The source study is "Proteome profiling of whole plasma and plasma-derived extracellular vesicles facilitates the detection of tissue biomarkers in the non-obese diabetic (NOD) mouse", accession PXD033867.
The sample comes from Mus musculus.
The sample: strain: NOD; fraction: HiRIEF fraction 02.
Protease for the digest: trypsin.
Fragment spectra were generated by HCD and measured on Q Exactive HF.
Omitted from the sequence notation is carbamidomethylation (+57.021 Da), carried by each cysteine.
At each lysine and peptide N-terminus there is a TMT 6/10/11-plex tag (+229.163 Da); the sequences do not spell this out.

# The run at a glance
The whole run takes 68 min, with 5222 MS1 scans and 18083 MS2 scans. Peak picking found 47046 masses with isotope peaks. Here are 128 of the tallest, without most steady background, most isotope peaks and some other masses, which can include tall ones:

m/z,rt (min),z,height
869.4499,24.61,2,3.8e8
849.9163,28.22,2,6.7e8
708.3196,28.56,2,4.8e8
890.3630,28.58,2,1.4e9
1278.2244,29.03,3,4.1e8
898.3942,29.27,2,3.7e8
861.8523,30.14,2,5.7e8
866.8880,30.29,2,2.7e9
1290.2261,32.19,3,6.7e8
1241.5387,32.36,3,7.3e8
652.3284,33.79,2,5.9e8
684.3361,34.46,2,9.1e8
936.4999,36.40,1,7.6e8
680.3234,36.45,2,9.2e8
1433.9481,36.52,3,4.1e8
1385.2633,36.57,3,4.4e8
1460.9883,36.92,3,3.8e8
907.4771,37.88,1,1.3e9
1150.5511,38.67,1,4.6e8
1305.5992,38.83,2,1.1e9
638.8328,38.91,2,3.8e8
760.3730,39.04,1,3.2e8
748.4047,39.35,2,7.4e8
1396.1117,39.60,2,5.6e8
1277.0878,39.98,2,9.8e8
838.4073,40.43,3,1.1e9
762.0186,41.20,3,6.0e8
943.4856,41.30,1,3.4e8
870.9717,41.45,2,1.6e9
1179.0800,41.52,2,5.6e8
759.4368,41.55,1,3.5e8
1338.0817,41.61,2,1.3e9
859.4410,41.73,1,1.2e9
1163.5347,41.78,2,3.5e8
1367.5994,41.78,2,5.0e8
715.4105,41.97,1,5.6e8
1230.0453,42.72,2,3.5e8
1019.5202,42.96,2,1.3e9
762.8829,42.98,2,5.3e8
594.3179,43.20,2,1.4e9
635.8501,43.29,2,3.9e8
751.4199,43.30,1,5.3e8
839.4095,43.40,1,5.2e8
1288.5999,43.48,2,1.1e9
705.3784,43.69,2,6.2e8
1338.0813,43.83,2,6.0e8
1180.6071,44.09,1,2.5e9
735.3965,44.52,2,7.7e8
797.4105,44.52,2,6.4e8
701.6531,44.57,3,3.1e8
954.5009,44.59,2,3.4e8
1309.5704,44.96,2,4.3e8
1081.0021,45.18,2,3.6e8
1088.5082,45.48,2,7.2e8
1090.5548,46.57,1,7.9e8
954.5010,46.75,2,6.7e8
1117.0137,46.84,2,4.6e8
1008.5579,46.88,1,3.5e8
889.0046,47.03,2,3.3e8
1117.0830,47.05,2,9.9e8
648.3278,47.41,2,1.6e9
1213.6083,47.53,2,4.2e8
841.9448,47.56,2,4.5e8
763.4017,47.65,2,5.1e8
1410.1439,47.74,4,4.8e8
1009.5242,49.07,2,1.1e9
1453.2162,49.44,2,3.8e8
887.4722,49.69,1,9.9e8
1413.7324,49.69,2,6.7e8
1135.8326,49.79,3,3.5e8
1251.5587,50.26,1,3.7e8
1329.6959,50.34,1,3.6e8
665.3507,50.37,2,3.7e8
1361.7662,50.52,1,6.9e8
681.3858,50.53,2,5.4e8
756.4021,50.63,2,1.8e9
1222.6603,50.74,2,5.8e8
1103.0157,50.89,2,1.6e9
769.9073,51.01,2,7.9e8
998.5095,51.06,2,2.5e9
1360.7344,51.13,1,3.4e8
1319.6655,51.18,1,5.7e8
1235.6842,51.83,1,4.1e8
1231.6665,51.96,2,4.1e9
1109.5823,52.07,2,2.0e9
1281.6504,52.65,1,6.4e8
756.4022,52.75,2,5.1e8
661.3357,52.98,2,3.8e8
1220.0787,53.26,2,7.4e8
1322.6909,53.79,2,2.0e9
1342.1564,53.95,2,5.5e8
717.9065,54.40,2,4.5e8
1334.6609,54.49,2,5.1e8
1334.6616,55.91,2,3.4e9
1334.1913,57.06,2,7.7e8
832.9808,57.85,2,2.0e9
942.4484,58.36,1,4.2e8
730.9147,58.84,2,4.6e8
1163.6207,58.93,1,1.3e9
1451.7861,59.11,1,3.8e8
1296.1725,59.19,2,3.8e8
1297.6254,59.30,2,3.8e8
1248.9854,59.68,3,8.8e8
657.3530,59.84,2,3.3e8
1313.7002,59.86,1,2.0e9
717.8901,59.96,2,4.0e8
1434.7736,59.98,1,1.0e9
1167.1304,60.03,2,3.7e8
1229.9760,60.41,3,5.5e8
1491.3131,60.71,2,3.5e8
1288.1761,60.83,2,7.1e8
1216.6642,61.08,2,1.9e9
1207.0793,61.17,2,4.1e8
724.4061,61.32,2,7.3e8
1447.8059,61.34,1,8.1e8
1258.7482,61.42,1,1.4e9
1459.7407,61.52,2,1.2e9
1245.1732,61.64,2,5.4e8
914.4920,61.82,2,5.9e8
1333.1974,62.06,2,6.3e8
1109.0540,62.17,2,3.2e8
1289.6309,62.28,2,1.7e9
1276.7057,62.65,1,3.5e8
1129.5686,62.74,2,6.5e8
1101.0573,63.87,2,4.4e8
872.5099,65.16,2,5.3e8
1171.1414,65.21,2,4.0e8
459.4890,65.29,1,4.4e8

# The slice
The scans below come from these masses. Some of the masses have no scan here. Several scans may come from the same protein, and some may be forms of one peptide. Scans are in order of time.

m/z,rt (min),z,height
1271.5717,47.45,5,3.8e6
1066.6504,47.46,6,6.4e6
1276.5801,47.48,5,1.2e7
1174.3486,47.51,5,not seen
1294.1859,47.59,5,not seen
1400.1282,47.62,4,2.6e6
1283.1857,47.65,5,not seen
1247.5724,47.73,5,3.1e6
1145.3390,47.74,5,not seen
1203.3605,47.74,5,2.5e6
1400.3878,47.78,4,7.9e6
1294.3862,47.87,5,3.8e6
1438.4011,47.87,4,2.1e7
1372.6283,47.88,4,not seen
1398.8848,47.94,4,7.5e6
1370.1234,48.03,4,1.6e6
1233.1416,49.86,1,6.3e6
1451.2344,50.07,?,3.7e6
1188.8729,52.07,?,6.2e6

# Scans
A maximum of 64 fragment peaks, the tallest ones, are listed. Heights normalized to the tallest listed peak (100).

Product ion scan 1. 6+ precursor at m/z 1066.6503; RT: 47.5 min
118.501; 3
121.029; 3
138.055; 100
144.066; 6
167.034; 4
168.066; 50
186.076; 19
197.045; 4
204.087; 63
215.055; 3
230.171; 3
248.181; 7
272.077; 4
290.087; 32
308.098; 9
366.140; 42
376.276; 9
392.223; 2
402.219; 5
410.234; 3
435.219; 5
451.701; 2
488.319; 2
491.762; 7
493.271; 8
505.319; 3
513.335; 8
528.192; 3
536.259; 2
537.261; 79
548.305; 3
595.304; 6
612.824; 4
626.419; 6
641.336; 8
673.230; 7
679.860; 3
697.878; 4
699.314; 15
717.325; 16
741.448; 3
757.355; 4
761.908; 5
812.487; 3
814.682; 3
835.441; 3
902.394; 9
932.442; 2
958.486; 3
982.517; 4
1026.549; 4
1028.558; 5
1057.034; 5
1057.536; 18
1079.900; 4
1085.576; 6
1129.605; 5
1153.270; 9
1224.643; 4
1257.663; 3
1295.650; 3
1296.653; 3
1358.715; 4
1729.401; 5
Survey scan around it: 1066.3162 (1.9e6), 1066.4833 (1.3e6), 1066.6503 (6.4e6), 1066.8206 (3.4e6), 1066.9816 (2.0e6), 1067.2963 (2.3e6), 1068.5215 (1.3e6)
Fragment assignments: HexNAc fragment at 138.055; HexNAc at 204.087; HexNAc-2H2O at 168.066; HexHexNAc at 366.140; HexNAc-H2O at 186.076; y1 at 376.276; Y1 3+ at 1153.270; b10 2+ at 641.336; y2 at 513.335; b7 2+ at 491.762; HexNAc fragment at 144.066; y3 at 626.419; Y0 3+ at 1085.576; b6 2+ at 435.219; y8 at 1129.605; Y1 2+ at 1729.401; b12 2+ at 761.908; y7 at 1028.558; b2 at 402.219; y10 at 1358.715; b9 2+ at 612.824; b7 at 982.517; b11 2+ at 697.878; b9 at 1224.643; b13 2+ at 835.441; b8 2+ at 548.305; y5 at 812.487; tag ion at 230.171; y4 at 741.448; y9 at 1257.663; y10 2+ at 679.860; Hex2HexNAc at 528.192
Top hit: GDTHTQILEGLQFNLTQTSEADIHK plus an N-glycan near 3139 Da; its composition is open, taking the precursor as the M+1 isotope peak
Reliability: 90%
Source protein: Alpha-1-antitrypsin 1-2 (Serpina1b, P22599) (or a close relative)

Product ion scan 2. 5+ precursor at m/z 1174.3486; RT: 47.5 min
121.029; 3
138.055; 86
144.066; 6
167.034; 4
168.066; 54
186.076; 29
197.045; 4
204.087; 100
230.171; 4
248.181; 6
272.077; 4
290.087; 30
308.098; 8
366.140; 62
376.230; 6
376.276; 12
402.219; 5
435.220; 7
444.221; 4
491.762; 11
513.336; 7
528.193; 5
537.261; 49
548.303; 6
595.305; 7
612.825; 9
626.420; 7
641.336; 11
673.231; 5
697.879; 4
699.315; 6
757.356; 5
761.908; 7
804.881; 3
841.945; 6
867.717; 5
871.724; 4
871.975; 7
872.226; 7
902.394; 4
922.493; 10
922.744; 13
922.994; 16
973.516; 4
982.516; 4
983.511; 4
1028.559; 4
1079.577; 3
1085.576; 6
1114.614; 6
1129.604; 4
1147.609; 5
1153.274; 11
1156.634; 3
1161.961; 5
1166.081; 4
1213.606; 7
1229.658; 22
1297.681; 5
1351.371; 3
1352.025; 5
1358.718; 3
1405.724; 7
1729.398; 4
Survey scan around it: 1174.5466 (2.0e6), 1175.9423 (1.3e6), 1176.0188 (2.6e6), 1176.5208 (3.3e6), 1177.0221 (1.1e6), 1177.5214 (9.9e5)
Fragment assignments: HexNAc at 204.087; HexNAc fragment at 138.055; HexHexNAc at 366.140; HexNAc-2H2O at 168.066; HexNAc-H2O at 186.076; y1 at 376.276; b10 2+ at 641.336; b7 2+ at 491.762; Y1 3+ at 1153.274; b9 2+ at 612.825; y3 at 626.420; b20-NH3 2+ at 1213.606; b12 2+ at 761.908; y2 at 513.336; b6 2+ at 435.220; HexNAc fragment at 144.066; Y0 3+ at 1085.576; b8 2+ at 548.303; b2 at 402.219; Hex2HexNAc at 528.193; y8 at 1129.604; tag ion at 230.171; b7 isotope at 983.511; b7 at 982.516; Y1 2+ at 1729.398; y7 at 1028.559; b11 2+ at 697.879; y10 at 1358.718
Top hit: GDTHTQILEGLQFNLTQTSEADIHK plus an N-glycan near 2612 Da; its composition is open, taking the precursor as the M+1 isotope peak
Reliability: 90%
Source protein: Alpha-1-antitrypsin 1-2 (Serpina1b, P22599) (or a close relative)

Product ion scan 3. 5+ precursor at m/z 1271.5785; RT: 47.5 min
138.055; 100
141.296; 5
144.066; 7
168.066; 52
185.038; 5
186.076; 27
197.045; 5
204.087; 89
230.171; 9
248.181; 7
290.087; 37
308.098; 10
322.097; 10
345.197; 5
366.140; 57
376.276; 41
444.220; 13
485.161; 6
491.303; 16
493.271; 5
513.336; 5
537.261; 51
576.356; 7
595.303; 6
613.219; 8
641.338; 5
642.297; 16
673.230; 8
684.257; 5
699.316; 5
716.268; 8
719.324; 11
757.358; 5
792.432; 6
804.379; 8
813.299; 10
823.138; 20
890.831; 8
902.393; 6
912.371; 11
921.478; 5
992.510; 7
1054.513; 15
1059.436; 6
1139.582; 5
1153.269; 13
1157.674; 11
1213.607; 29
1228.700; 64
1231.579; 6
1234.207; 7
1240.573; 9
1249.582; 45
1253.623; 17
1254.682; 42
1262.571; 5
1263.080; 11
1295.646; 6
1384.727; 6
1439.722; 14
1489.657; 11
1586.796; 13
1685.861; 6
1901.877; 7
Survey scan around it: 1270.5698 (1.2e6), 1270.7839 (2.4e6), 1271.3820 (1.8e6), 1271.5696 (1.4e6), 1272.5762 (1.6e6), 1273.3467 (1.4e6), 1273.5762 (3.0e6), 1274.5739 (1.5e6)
Fragment assignments: no assignments
Top hit: none found

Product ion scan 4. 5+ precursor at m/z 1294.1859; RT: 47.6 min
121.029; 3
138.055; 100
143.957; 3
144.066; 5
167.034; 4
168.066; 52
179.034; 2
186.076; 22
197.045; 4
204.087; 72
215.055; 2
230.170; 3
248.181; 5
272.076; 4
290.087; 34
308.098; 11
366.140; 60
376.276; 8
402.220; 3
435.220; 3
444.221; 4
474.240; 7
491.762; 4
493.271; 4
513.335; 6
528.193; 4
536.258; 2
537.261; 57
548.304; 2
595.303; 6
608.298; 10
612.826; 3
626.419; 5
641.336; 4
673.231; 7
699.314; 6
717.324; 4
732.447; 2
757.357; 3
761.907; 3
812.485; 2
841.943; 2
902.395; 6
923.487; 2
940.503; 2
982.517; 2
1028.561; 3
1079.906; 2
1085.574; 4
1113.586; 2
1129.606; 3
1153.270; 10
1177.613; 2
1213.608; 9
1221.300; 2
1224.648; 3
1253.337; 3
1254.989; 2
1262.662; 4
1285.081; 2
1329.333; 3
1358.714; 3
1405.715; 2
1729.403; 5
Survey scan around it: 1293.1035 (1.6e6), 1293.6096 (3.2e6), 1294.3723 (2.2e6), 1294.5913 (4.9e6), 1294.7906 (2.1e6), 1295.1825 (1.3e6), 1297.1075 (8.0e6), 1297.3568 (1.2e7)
Fragment assignments: HexNAc fragment at 138.055; HexNAc at 204.087; HexHexNAc at 366.140; HexNAc-2H2O at 168.066; HexNAc-H2O at 186.076; Y1 3+ at 1153.270; b20-NH3 2+ at 1213.608; y1 at 376.276; y2 at 513.335; HexNAc fragment at 144.066; y3 at 626.419; Y1 2+ at 1729.403; b10 2+ at 641.336; b7 2+ at 491.762; Hex2HexNAc at 528.193; Y0 3+ at 1085.574; b2 at 402.220; tag ion at 230.170; b6 2+ at 435.220; b9 at 1224.648; b9 2+ at 612.826; y10 at 1358.714; y7 at 1028.561; b12 2+ at 761.907; y8 at 1129.606; b7 at 982.517; b8 2+ at 548.304; y5 at 812.485
Top hit: GDTHTQILEGLQFNLTQTSEADIHK plus an N-glycan near 3211 Da; its composition is open, taking the precursor as the M+1 isotope peak
Reliability: 90%
Source protein: Alpha-1-antitrypsin 1-2 (Serpina1b, P22599) (or a close relative)

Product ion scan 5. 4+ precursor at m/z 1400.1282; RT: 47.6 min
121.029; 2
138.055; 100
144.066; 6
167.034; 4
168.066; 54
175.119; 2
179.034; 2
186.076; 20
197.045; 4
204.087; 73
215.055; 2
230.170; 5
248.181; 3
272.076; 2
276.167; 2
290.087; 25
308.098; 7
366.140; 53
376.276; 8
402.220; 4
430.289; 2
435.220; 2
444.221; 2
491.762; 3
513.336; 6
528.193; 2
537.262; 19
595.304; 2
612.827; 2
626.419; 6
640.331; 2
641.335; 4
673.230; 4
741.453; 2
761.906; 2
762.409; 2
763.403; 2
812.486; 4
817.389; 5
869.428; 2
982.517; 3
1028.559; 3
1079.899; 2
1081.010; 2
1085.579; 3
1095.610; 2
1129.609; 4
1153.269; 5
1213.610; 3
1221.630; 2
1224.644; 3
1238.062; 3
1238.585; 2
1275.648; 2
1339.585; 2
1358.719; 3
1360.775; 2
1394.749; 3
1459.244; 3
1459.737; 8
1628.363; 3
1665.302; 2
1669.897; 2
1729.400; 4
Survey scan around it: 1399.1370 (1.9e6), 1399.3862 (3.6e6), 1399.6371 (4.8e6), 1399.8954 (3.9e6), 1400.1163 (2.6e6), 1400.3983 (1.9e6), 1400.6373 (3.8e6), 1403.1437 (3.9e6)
Fragment assignments: HexNAc fragment at 138.055; HexNAc at 204.087; HexNAc-2H2O at 168.066; HexHexNAc at 366.140; NeuGc-H2O at 290.087; HexNAc-H2O at 186.076; y1 at 376.276; NeuGc at 308.098; HexNAc fragment at 144.066; y3 at 626.419; y2 at 513.336; tag ion at 230.170; Y1 3+ at 1153.269; b10 2+ at 641.335; y8 at 1129.609; b2 at 402.220; Y1 2+ at 1729.400; y5 at 812.486; y10 at 1358.719; b7 2+ at 491.762; y7 at 1028.559; b20-NH3 2+ at 1213.610; b7 at 982.517; Y0 3+ at 1085.579; b9 at 1224.644; b11 at 1394.749; b12 2+ isotope at 762.409; y4 at 741.453; Hex2HexNAc at 528.193; b12 2+ at 761.906; b9 2+ at 612.827; b6 2+ at 435.220; b6 at 869.428; b8 at 1095.610; b4 at 640.331
Top hit: GDTHTQILEGLQFNLTQTSEADIHK, glycosylated (about 2342 Da of glycan, composition uncertain), taking the precursor as the M+1 isotope peak
Reliability: 90%
Source protein: Alpha-1-antitrypsin 1-2 (Serpina1b, P22599) (or a close relative)

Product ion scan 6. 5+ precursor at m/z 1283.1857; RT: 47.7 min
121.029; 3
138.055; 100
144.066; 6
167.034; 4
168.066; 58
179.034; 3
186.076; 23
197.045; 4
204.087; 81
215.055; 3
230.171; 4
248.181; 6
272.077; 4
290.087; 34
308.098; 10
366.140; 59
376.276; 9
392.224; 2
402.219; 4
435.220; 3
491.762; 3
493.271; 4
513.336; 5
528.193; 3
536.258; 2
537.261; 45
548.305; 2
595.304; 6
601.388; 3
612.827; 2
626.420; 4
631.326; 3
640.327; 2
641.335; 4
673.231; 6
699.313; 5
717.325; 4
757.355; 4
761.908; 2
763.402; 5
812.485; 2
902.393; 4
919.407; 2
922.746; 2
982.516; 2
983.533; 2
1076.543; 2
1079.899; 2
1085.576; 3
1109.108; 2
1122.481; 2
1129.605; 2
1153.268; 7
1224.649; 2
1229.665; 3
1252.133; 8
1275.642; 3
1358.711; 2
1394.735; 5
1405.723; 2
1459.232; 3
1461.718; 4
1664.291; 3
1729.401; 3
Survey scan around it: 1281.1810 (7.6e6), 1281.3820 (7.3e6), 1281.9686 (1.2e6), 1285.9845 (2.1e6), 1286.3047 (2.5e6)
Fragment assignments: HexNAc fragment at 138.055; HexNAc at 204.087; HexHexNAc at 366.140; HexNAc-2H2O at 168.066; HexNAc-H2O at 186.076; y1 at 376.276; Y1 3+ at 1153.268; HexNAc fragment at 144.066; y2 at 513.336; b10 2+ at 641.335; y3 at 626.420; tag ion at 230.171; b2 at 402.219; b7 2+ at 491.762; Y1 2+ at 1729.401; Hex2HexNAc at 528.193; Y0 3+ at 1085.576; b6 2+ at 435.220; b12 2+ at 761.908; b7 at 982.516; b9 at 1224.649; b9 2+ at 612.827; y8 at 1129.605; y5 at 812.485; y10 at 1358.711; b8 2+ at 548.305; b4 at 640.327
Top hit: GDTHTQILEGLQFNLTQTSEADIHK plus an N-glycan near 3156 Da; its composition is open, taking the precursor as the M+1 isotope peak
Reliability: 90%
Source protein: Alpha-1-antitrypsin 1-2 (Serpina1b, P22599) (or a close relative)

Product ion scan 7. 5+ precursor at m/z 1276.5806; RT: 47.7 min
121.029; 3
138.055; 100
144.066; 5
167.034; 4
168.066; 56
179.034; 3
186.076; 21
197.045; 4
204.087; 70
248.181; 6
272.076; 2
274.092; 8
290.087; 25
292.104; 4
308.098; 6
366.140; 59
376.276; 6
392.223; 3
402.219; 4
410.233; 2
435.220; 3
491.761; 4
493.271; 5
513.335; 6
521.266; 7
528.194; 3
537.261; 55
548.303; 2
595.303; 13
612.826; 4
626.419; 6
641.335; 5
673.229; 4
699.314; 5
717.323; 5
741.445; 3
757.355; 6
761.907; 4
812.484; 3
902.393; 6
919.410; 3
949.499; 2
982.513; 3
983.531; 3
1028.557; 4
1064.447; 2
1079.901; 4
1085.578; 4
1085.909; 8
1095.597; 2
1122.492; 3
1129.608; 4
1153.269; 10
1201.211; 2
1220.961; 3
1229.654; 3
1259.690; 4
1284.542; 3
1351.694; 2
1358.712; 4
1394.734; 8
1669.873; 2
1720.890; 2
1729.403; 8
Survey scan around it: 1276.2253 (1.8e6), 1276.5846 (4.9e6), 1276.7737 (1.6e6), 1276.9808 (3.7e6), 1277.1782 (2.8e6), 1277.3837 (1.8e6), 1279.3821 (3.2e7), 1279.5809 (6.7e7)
Fragment assignments: HexNAc fragment at 138.055; HexNAc at 204.087; HexHexNAc at 366.140; HexNAc-2H2O at 168.066; HexNAc-H2O at 186.076; Y1 3+ at 1153.269; Y0 3+ isotope at 1085.909; Y1 2+ at 1729.403; NeuAc-H2O at 274.092; y2 at 513.335; y3 at 626.419; y1 at 376.276; HexNAc fragment at 144.066; b10 2+ at 641.335; b7 2+ at 491.761; y7 at 1028.557; y8 at 1129.608; y10 at 1358.712; b2 at 402.219; Y0 3+ at 1085.578; b12 2+ at 761.907; NeuAc at 292.104; b9 2+ at 612.826; b7 at 982.513; b6 2+ at 435.220; y4 at 741.445; y5 at 812.484; Y2 3+ at 1220.961; Hex2HexNAc at 528.194; b8 at 1095.597; b8 2+ at 548.303; b13 at 1669.873
Top hit: GDTHTQILEGLQFNLTQTSEADIHK plus an N-glycan near 3123 Da; its composition is open, taking the precursor as the M+1 isotope peak
Reliability: 90%
Source protein: Alpha-1-antitrypsin 1-2 (Serpina1b, P22599) (or a close relative)

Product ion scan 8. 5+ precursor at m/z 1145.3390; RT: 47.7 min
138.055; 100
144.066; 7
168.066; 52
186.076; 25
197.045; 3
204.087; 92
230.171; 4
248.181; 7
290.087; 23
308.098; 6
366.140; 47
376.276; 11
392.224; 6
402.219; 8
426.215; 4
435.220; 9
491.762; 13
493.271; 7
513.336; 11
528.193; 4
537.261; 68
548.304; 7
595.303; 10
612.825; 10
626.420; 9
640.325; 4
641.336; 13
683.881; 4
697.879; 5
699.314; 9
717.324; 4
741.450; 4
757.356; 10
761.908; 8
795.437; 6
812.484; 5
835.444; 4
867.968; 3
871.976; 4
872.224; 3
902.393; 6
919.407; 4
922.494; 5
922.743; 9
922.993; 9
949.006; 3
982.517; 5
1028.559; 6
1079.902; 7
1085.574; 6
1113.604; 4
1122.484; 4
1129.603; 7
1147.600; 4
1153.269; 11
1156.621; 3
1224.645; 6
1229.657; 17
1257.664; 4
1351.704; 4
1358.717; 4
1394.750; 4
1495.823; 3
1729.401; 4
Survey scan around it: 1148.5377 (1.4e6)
Fragment assignments: HexNAc fragment at 138.055; HexNAc at 204.087; HexNAc-2H2O at 168.066; HexHexNAc at 366.140; HexNAc-H2O at 186.076; b10 2+ at 641.336; b7 2+ at 491.762; y1 at 376.276; y2 at 513.336; Y1 3+ at 1153.269; b9 2+ at 612.825; b6 2+ at 435.220; y3 at 626.420; b12 2+ at 761.908; b2 at 402.219; b8 2+ at 548.304; y8 at 1129.603; HexNAc fragment at 144.066; Y0 3+ at 1085.574; y7 at 1028.559; b9 at 1224.645; b7 at 982.517; y5 at 812.484; b11 2+ at 697.879; Y1 2+ at 1729.401; b6-H2O 2+ at 426.215; b4 at 640.325; b13 2+ at 835.444; y10 at 1358.717; y4 at 741.450; y9 at 1257.664; Hex2HexNAc at 528.193; b11 at 1394.750; tag ion at 230.171; b15 2+ at 949.006
Top hit: GDTHTQILEGLQFNLTQTSEADIHK with an N-glycan of about 2467 Da, composition not settled, taking the precursor as the M+1 isotope peak
Reliability: 90%
Source protein: Alpha-1-antitrypsin 1-2 (Serpina1b, P22599) (or a close relative)

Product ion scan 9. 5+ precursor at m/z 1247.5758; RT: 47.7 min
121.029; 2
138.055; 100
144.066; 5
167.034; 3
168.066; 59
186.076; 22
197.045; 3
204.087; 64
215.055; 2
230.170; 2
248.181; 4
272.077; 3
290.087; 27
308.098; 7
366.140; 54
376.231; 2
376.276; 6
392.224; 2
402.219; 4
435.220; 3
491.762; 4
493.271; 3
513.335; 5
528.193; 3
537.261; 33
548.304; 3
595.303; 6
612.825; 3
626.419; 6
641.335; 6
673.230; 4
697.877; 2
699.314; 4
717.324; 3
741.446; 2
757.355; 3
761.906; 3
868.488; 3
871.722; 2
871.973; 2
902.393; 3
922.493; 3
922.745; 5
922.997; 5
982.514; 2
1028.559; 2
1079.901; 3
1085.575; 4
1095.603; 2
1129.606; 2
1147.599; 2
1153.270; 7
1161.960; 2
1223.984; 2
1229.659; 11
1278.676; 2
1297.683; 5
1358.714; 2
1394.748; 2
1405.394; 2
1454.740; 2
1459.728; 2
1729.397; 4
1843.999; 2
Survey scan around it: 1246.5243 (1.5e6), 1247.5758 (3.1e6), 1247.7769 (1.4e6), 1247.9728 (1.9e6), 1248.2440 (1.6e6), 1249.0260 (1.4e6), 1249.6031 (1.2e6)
Fragment assignments: HexNAc fragment at 138.055; HexNAc at 204.087; HexNAc-2H2O at 168.066; HexHexNAc at 366.140; HexNAc-H2O at 186.076; Y1 3+ at 1153.270; y1 at 376.276; y3 at 626.419; b10 2+ at 641.335; HexNAc fragment at 144.066; y2 at 513.335; b2 at 402.219; Y1 2+ at 1729.397; b7 2+ at 491.762; Y0 3+ at 1085.575; b6 2+ at 435.220; b12 2+ at 761.906; b9 2+ at 612.825; b8 2+ at 548.304; Hex2HexNAc at 528.193; b7 at 982.514; y7 at 1028.559; tag ion at 230.170; y8 at 1129.606; b11 2+ at 697.877; b8 at 1095.603; b11 at 1394.748; y10 at 1358.714; y4 at 741.446
Top hit: GDTHTQILEGLQFNLTQTSEADIHK plus an N-glycan near 2977 Da; its composition is open, taking the precursor as the M+2 isotope peak
Reliability: 90%
Source protein: Alpha-1-antitrypsin 1-2 (Serpina1b, P22599) (or a close relative)

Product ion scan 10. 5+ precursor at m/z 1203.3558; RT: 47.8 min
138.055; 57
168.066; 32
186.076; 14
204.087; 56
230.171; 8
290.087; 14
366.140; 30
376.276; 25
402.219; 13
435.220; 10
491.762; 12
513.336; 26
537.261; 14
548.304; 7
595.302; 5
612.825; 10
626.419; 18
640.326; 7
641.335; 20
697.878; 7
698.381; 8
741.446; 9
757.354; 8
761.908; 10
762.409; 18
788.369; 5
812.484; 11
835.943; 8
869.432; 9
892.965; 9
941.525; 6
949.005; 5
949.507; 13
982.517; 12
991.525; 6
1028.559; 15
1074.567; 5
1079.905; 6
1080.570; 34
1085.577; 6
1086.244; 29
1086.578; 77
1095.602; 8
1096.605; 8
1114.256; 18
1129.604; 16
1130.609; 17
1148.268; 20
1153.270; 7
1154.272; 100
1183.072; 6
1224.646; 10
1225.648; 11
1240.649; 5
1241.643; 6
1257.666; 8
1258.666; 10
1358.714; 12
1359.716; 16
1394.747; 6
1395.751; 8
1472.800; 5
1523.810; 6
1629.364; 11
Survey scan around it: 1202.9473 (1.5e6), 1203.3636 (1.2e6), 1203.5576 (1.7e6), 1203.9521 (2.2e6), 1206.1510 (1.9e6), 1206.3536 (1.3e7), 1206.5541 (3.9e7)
Fragment assignments: HexNAc fragment at 138.055; HexNAc at 204.087; y17 2+ at 1080.570; HexNAc-2H2O at 168.066; HexHexNAc at 366.140; y2 at 513.336; y1 at 376.276; b10 2+ at 641.335; b12 2+ isotope at 762.409; y3 at 626.419; y8 isotope at 1130.609; y10 isotope at 1359.716; y8 at 1129.604; y7 at 1028.559; HexNAc-H2O at 186.076; b2 at 402.219; b7 at 982.517; b7 2+ at 491.762; y10 at 1358.714; b9 isotope at 1225.648; y5 at 812.484; b9 at 1224.646; y9 isotope at 1258.666; b6 2+ at 435.220; b12 2+ at 761.908; b9 2+ at 612.825; y4 at 741.446; b6 at 869.432; b11 2+ isotope at 698.381; b8 isotope at 1096.605; b8 at 1095.602; b11 isotope at 1395.751; y9 at 1257.666; tag ion at 230.171; Y1 3+ at 1153.270; b11 2+ at 697.878; b8 2+ at 548.304; b4 at 640.326; b11 at 1394.747; y6 at 941.525; Y0 3+ at 1085.577; y9-NH3 isotope at 1241.643; b15 2+ at 949.005; y9-NH3 at 1240.649
Top hit: GDTHTQILEGLQFNLTQTSEADIHK plus an N-glycan near 2758 Da; its composition is open
Reliability: 90%
Source protein: Alpha-1-antitrypsin 1-2 (Serpina1b, P22599) (or a close relative)

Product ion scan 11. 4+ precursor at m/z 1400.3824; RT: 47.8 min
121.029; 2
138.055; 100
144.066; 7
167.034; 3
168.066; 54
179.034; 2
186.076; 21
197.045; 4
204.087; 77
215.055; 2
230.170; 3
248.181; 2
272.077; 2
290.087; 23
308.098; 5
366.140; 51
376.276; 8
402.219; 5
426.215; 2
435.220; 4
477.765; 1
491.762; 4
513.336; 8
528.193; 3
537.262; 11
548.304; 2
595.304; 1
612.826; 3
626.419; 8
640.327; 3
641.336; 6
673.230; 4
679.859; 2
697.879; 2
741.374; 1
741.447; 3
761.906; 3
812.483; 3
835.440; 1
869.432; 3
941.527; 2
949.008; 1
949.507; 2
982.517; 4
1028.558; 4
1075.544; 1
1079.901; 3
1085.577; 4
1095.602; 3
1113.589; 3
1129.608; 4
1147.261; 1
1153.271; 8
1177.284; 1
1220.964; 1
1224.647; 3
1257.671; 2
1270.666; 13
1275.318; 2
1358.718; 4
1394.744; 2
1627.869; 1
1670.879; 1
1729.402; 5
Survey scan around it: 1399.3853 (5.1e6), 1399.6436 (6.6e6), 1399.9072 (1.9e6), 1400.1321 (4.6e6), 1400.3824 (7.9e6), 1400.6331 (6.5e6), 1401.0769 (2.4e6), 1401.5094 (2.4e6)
Fragment assignments: HexNAc fragment at 138.055; HexNAc at 204.087; HexNAc-2H2O at 168.066; HexHexNAc at 366.140; NeuGc-H2O at 290.087; HexNAc-H2O at 186.076; y1 at 376.276; Y1 3+ at 1153.271; y3 at 626.419; y2 at 513.336; HexNAc fragment at 144.066; b10 2+ at 641.336; NeuGc at 308.098; b2 at 402.219; Y1 2+ at 1729.402; b6 2+ at 435.220; y8 at 1129.608; Y0 3+ at 1085.577; y10 at 1358.718; y7 at 1028.558; b7 at 982.517; b7 2+ at 491.762; tag ion at 230.170; b9 at 1224.647; Hex2HexNAc at 528.193; b12 2+ at 761.906; b8 at 1095.602; b4 at 640.327; b6 at 869.432; y5 at 812.483; b9 2+ at 612.826; y4 at 741.447; b11 at 1394.744; y9 at 1257.671; b15 2+ isotope at 949.507; y10 2+ at 679.859; b6-H2O 2+ at 426.215; b11 2+ at 697.879; b8 2+ at 548.304; y6 at 941.527; b5 at 741.374; Y2 3+ at 1220.964; Y0 2+ at 1627.869; b13 2+ at 835.440; b15 2+ at 949.008
Top hit: GDTHTQILEGLQFNLTQTSEADIHK carrying about 2342 Da of N-glycan of unsettled composition, taking the precursor as the M+2 isotope peak
Reliability: 90%
Source protein: Alpha-1-antitrypsin 1-2 (Serpina1b, P22599) (or a close relative)

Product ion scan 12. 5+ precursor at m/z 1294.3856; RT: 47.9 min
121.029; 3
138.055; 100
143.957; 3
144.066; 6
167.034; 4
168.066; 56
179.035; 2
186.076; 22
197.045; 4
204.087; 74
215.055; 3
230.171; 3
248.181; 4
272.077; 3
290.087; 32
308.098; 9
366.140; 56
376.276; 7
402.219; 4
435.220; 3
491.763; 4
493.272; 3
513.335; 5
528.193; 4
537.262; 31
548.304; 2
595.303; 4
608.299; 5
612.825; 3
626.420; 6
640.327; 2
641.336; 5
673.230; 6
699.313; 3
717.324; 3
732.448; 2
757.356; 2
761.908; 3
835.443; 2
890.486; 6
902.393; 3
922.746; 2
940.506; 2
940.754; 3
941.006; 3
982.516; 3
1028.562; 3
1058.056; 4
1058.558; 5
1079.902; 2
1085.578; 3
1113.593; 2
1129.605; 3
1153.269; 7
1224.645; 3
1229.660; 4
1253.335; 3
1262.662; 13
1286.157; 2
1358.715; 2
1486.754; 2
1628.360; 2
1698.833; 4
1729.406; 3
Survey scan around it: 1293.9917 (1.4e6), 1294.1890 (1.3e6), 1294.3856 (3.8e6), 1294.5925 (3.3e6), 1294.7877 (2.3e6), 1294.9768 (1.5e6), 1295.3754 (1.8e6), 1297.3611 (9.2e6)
Fragment assignments: HexNAc fragment at 138.055; HexNAc at 204.087; HexHexNAc at 366.140; HexNAc-2H2O at 168.066; HexNAc-H2O at 186.076; Y1 3+ at 1153.269; y1 at 376.276; HexNAc fragment at 144.066; y3 at 626.420; b10 2+ at 641.336; y2 at 513.335; b2 at 402.219; Hex2HexNAc at 528.193; b7 2+ at 491.763; b12 2+ at 761.908; Y1 2+ at 1729.406; Y0 3+ at 1085.578; b6 2+ at 435.220; tag ion at 230.171; b9 at 1224.645; y8 at 1129.605; y7 at 1028.562; b9 2+ at 612.825; b7 at 982.516; b8 2+ at 548.304; y10 at 1358.715; b4 at 640.327; b13 2+ at 835.443
Top hit: GDTHTQILEGLQFNLTQTSEADIHK with an N-glycan of about 3211 Da, composition not settled, taking the precursor as the M+2 isotope peak
Reliability: 90%
Source protein: Alpha-1-antitrypsin 1-2 (Serpina1b, P22599) (or a close relative)

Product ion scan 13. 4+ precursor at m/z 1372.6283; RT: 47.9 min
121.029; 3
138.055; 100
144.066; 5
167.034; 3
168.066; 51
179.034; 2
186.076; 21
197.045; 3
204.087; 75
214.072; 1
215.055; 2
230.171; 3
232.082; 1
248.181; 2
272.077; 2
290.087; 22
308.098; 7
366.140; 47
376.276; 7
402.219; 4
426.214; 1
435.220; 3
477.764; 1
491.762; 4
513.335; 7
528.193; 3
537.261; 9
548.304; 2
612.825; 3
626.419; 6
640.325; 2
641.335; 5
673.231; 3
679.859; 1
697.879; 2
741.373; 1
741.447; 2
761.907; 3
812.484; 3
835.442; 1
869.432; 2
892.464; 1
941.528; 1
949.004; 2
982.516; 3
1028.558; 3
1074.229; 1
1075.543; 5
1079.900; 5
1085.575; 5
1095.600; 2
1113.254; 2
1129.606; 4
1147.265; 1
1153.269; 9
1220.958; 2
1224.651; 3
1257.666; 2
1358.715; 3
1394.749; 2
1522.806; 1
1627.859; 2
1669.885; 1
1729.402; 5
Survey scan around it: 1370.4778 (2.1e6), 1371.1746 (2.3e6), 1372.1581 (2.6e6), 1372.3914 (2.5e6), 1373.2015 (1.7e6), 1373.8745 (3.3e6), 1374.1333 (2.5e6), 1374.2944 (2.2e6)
Fragment assignments: HexNAc fragment at 138.055; HexNAc at 204.087; HexNAc-2H2O at 168.066; HexHexNAc at 366.140; HexNAc-H2O at 186.076; Y1 3+ at 1153.269; y2 at 513.335; y1 at 376.276; y3 at 626.419; b10 2+ at 641.335; Y1 2+ at 1729.402; HexNAc fragment at 144.066; Y0 3+ at 1085.575; b7 2+ at 491.762; y8 at 1129.606; b2 at 402.219; y7 at 1028.558; b7 at 982.516; b6 2+ at 435.220; b9 2+ at 612.825; Hex2HexNAc at 528.193; b12 2+ at 761.907; y10 at 1358.715; tag ion at 230.171; b9 at 1224.651; y5 at 812.484; b8 2+ at 548.304; y4 at 741.447; b6 at 869.432; b8 at 1095.600; b4 at 640.325; Y0 2+ at 1627.859; b15 2+ at 949.004; y9 at 1257.666; b11 2+ at 697.879; Y2 3+ at 1220.958; b11 at 1394.749; b13 2+ at 835.442; b5 at 741.373; y10 2+ at 679.859; y6 at 941.528; b13 at 1669.885; b6-H2O 2+ at 426.214; b12 at 1522.806; b14 2+ at 892.464
Top hit: GDTHTQILEGLQFNLTQTSEADIHK with an N-glycan of about 2232 Da, composition not settled, taking the precursor as the M+1 isotope peak
Reliability: 90%
Source protein: Alpha-1-antitrypsin 1-2 (Serpina1b, P22599) (or a close relative)

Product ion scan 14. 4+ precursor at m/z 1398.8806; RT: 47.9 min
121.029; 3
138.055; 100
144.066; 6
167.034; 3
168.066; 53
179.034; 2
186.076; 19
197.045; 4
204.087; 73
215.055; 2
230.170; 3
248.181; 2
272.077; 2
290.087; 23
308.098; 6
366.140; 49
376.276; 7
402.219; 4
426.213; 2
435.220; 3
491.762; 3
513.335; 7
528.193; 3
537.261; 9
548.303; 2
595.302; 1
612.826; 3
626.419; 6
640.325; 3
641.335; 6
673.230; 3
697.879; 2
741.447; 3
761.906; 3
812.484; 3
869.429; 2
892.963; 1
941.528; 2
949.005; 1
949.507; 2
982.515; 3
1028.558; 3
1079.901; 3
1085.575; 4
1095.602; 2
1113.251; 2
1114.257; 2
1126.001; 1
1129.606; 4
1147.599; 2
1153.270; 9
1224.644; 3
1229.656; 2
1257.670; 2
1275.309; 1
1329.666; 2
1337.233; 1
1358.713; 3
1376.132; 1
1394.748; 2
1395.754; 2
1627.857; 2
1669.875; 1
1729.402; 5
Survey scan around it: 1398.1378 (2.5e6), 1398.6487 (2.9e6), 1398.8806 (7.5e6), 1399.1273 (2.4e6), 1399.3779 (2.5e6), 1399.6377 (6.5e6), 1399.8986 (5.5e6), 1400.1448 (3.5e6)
Fragment assignments: HexNAc fragment at 138.055; HexNAc at 204.087; HexNAc-2H2O at 168.066; HexHexNAc at 366.140; NeuGc-H2O at 290.087; HexNAc-H2O at 186.076; Y1 3+ at 1153.270; y1 at 376.276; y2 at 513.335; y3 at 626.419; NeuGc at 308.098; b10 2+ at 641.335; HexNAc fragment at 144.066; Y1 2+ at 1729.402; b2 at 402.219; Y0 3+ at 1085.575; y8 at 1129.606; b9 at 1224.644; b7 2+ at 491.762; b7 at 982.515; b6 2+ at 435.220; y10 at 1358.713; Hex2HexNAc at 528.193; y7 at 1028.558; b12 2+ at 761.906; tag ion at 230.170; b4 at 640.325; b9 2+ at 612.826; y5 at 812.484; y4 at 741.447; b8 2+ at 548.303; b6 at 869.429; Y0 2+ at 1627.857; b8 at 1095.602; y9 at 1257.670; y6 at 941.528; b11 2+ at 697.879; b15 2+ isotope at 949.507; b11 isotope at 1395.754; b11 at 1394.748; b6-H2O 2+ at 426.213; b13 at 1669.875; b15 2+ at 949.005
Top hit: GDTHTQILEGLQFNLTQTSEADIHK carrying about 2336 Da of N-glycan of unsettled composition, taking the precursor as the M+2 isotope peak
Reliability: 90%
Source protein: Alpha-1-antitrypsin 1-2 (Serpina1b, P22599) (or a close relative)

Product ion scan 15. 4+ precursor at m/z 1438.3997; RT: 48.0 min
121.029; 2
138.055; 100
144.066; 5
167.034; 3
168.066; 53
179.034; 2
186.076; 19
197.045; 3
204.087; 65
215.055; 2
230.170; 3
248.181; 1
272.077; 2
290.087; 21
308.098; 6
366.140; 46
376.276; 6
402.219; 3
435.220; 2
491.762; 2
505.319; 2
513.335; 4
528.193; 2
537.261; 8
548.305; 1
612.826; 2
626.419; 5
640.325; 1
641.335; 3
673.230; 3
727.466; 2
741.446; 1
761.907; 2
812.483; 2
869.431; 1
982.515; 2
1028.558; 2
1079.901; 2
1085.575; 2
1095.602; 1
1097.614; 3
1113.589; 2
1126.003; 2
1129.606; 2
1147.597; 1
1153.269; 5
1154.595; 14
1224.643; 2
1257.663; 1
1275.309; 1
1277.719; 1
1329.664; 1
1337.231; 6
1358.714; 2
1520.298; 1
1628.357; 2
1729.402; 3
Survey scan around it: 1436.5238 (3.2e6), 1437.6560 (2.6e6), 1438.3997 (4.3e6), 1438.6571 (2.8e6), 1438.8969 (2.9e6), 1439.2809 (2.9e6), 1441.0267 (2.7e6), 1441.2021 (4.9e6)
Fragment assignments: HexNAc fragment at 138.055; HexNAc at 204.087; HexNAc-2H2O at 168.066; HexHexNAc at 366.140; HexNAc-H2O at 186.076; y1 at 376.276; Y1 3+ at 1153.269; HexNAc fragment at 144.066; y3 at 626.419; y2 at 513.335; b10 2+ at 641.335; tag ion at 230.170; Y1 2+ at 1729.402; b2 at 402.219; Hex2HexNAc at 528.193; Y0 3+ at 1085.575; b7 2+ at 491.762; y7 at 1028.558; b6 2+ at 435.220; b7 at 982.515; y8 at 1129.606; b12 2+ at 761.907; b9 at 1224.643; y5 at 812.483; b9 2+ at 612.826; y10 at 1358.714; y4 at 741.446; b8 2+ at 548.305; b6 at 869.431; b4 at 640.325; b8 at 1095.602; y9 at 1257.663
Top hit: GDTHTQILEGLQFNLTQTSEADIHK plus an N-glycan near 2496 Da; its composition is open
Reliability: 90%
Source protein: Alpha-1-antitrypsin 1-2 (Serpina1b, P22599) (or a close relative)

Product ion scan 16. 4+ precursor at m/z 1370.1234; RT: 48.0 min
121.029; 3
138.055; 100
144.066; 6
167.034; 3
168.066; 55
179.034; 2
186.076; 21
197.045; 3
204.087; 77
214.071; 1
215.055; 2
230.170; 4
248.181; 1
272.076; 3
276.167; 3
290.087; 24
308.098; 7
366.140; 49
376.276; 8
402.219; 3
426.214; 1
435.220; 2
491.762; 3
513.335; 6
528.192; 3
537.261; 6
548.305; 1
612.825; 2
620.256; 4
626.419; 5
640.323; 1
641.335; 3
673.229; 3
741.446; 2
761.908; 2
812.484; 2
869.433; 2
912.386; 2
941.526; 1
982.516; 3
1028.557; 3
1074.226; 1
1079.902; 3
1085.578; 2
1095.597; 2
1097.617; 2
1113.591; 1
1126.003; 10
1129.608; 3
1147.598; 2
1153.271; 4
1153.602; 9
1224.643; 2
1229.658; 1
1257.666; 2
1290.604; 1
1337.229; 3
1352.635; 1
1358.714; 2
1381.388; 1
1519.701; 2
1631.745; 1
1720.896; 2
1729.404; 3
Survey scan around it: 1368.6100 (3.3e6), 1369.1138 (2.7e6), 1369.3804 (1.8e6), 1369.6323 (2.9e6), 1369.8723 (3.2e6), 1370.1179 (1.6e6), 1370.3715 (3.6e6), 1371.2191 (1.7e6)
Fragment assignments: HexNAc fragment at 138.055; HexNAc at 204.087; HexNAc-2H2O at 168.066; HexHexNAc at 366.140; HexNAc-H2O at 186.076; Y1 3+ isotope at 1153.602; y1 at 376.276; HexNAc fragment at 144.066; y2 at 513.335; y3 at 626.419; tag ion at 230.170; Y1 3+ at 1153.271; b7 2+ at 491.762; b10 2+ at 641.335; y8 at 1129.608; b2 at 402.219; Hex2HexNAc at 528.192; y7 at 1028.557; b7 at 982.516; Y1 2+ at 1729.404; y5 at 812.484; y10 at 1358.714; b6 2+ at 435.220; b12 2+ at 761.908; Y0 3+ at 1085.578; y4 at 741.446; b9 2+ at 612.825; y9 at 1257.666; b6 at 869.433; b8 at 1095.597; b9 at 1224.643; b6-H2O 2+ at 426.214; y6 at 941.526; b8 2+ at 548.305; b4 at 640.323
Top hit: GDTHTQILEGLQFNLTQTSEADIHK, glycosylated (about 2223 Da of glycan, composition uncertain)
Reliability: 90%
Source protein: Alpha-1-antitrypsin 1-2 (Serpina1b, P22599) (or a close relative)

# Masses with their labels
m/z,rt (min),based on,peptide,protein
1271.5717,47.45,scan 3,not assigned,-
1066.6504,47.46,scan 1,"GDTHTQILEGLQFNLTQTSEADIHK plus an N-glycan near 3139 Da; its composition is open, taking the precursor as the M+1 isotope peak",Serpina1b (or a close relative)
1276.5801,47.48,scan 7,"GDTHTQILEGLQFNLTQTSEADIHK carrying about 3123 Da of N-glycan of unsettled composition, taking the precursor as the M+1 isotope peak",Serpina1b (or a close relative)
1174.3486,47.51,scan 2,"GDTHTQILEGLQFNLTQTSEADIHK plus an N-glycan near 2612 Da; its composition is open, taking the precursor as the M+1 isotope peak",Serpina1b (or a close relative)
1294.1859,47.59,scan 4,"GDTHTQILEGLQFNLTQTSEADIHK, glycosylated (about 3211 Da of glycan, composition uncertain), taking the precursor as the M+1 isotope peak",Serpina1b (or a close relative)
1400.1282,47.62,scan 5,"GDTHTQILEGLQFNLTQTSEADIHK carrying about 2342 Da of N-glycan of unsettled composition, taking the precursor as the M+1 isotope peak",Serpina1b (or a close relative)
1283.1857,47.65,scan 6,"GDTHTQILEGLQFNLTQTSEADIHK with an N-glycan of about 3156 Da, composition not settled, taking the precursor as the M+1 isotope peak",Serpina1b (or a close relative)
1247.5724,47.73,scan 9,"GDTHTQILEGLQFNLTQTSEADIHK, glycosylated (about 2977 Da of glycan, composition uncertain), taking the precursor as the M+2 isotope peak",Serpina1b (or a close relative)
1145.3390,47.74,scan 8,"GDTHTQILEGLQFNLTQTSEADIHK plus an N-glycan near 2467 Da; its composition is open, taking the precursor as the M+1 isotope peak",Serpina1b (or a close relative)
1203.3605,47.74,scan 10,GDTHTQILEGLQFNLTQTSEADIHK plus an N-glycan near 2758 Da; its composition is open,Serpina1b (or a close relative)
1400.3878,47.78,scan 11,"GDTHTQILEGLQFNLTQTSEADIHK plus an N-glycan near 2342 Da; its composition is open, taking the precursor as the M+2 isotope peak",Serpina1b (or a close relative)
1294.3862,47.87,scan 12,"GDTHTQILEGLQFNLTQTSEADIHK, glycosylated (about 3211 Da of glycan, composition uncertain), taking the precursor as the M+2 isotope peak",Serpina1b (or a close relative)
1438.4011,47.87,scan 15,"GDTHTQILEGLQFNLTQTSEADIHK, glycosylated (about 2496 Da of glycan, composition uncertain)",Serpina1b (or a close relative)
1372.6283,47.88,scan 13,"GDTHTQILEGLQFNLTQTSEADIHK carrying about 2232 Da of N-glycan of unsettled composition, taking the precursor as the M+1 isotope peak",Serpina1b (or a close relative)
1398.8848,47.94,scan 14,"GDTHTQILEGLQFNLTQTSEADIHK, glycosylated (about 2336 Da of glycan, composition uncertain), taking the precursor as the M+2 isotope peak",Serpina1b (or a close relative)
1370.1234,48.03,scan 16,GDTHTQILEGLQFNLTQTSEADIHK plus an N-glycan near 2223 Da; its composition is open,Serpina1b (or a close relative)
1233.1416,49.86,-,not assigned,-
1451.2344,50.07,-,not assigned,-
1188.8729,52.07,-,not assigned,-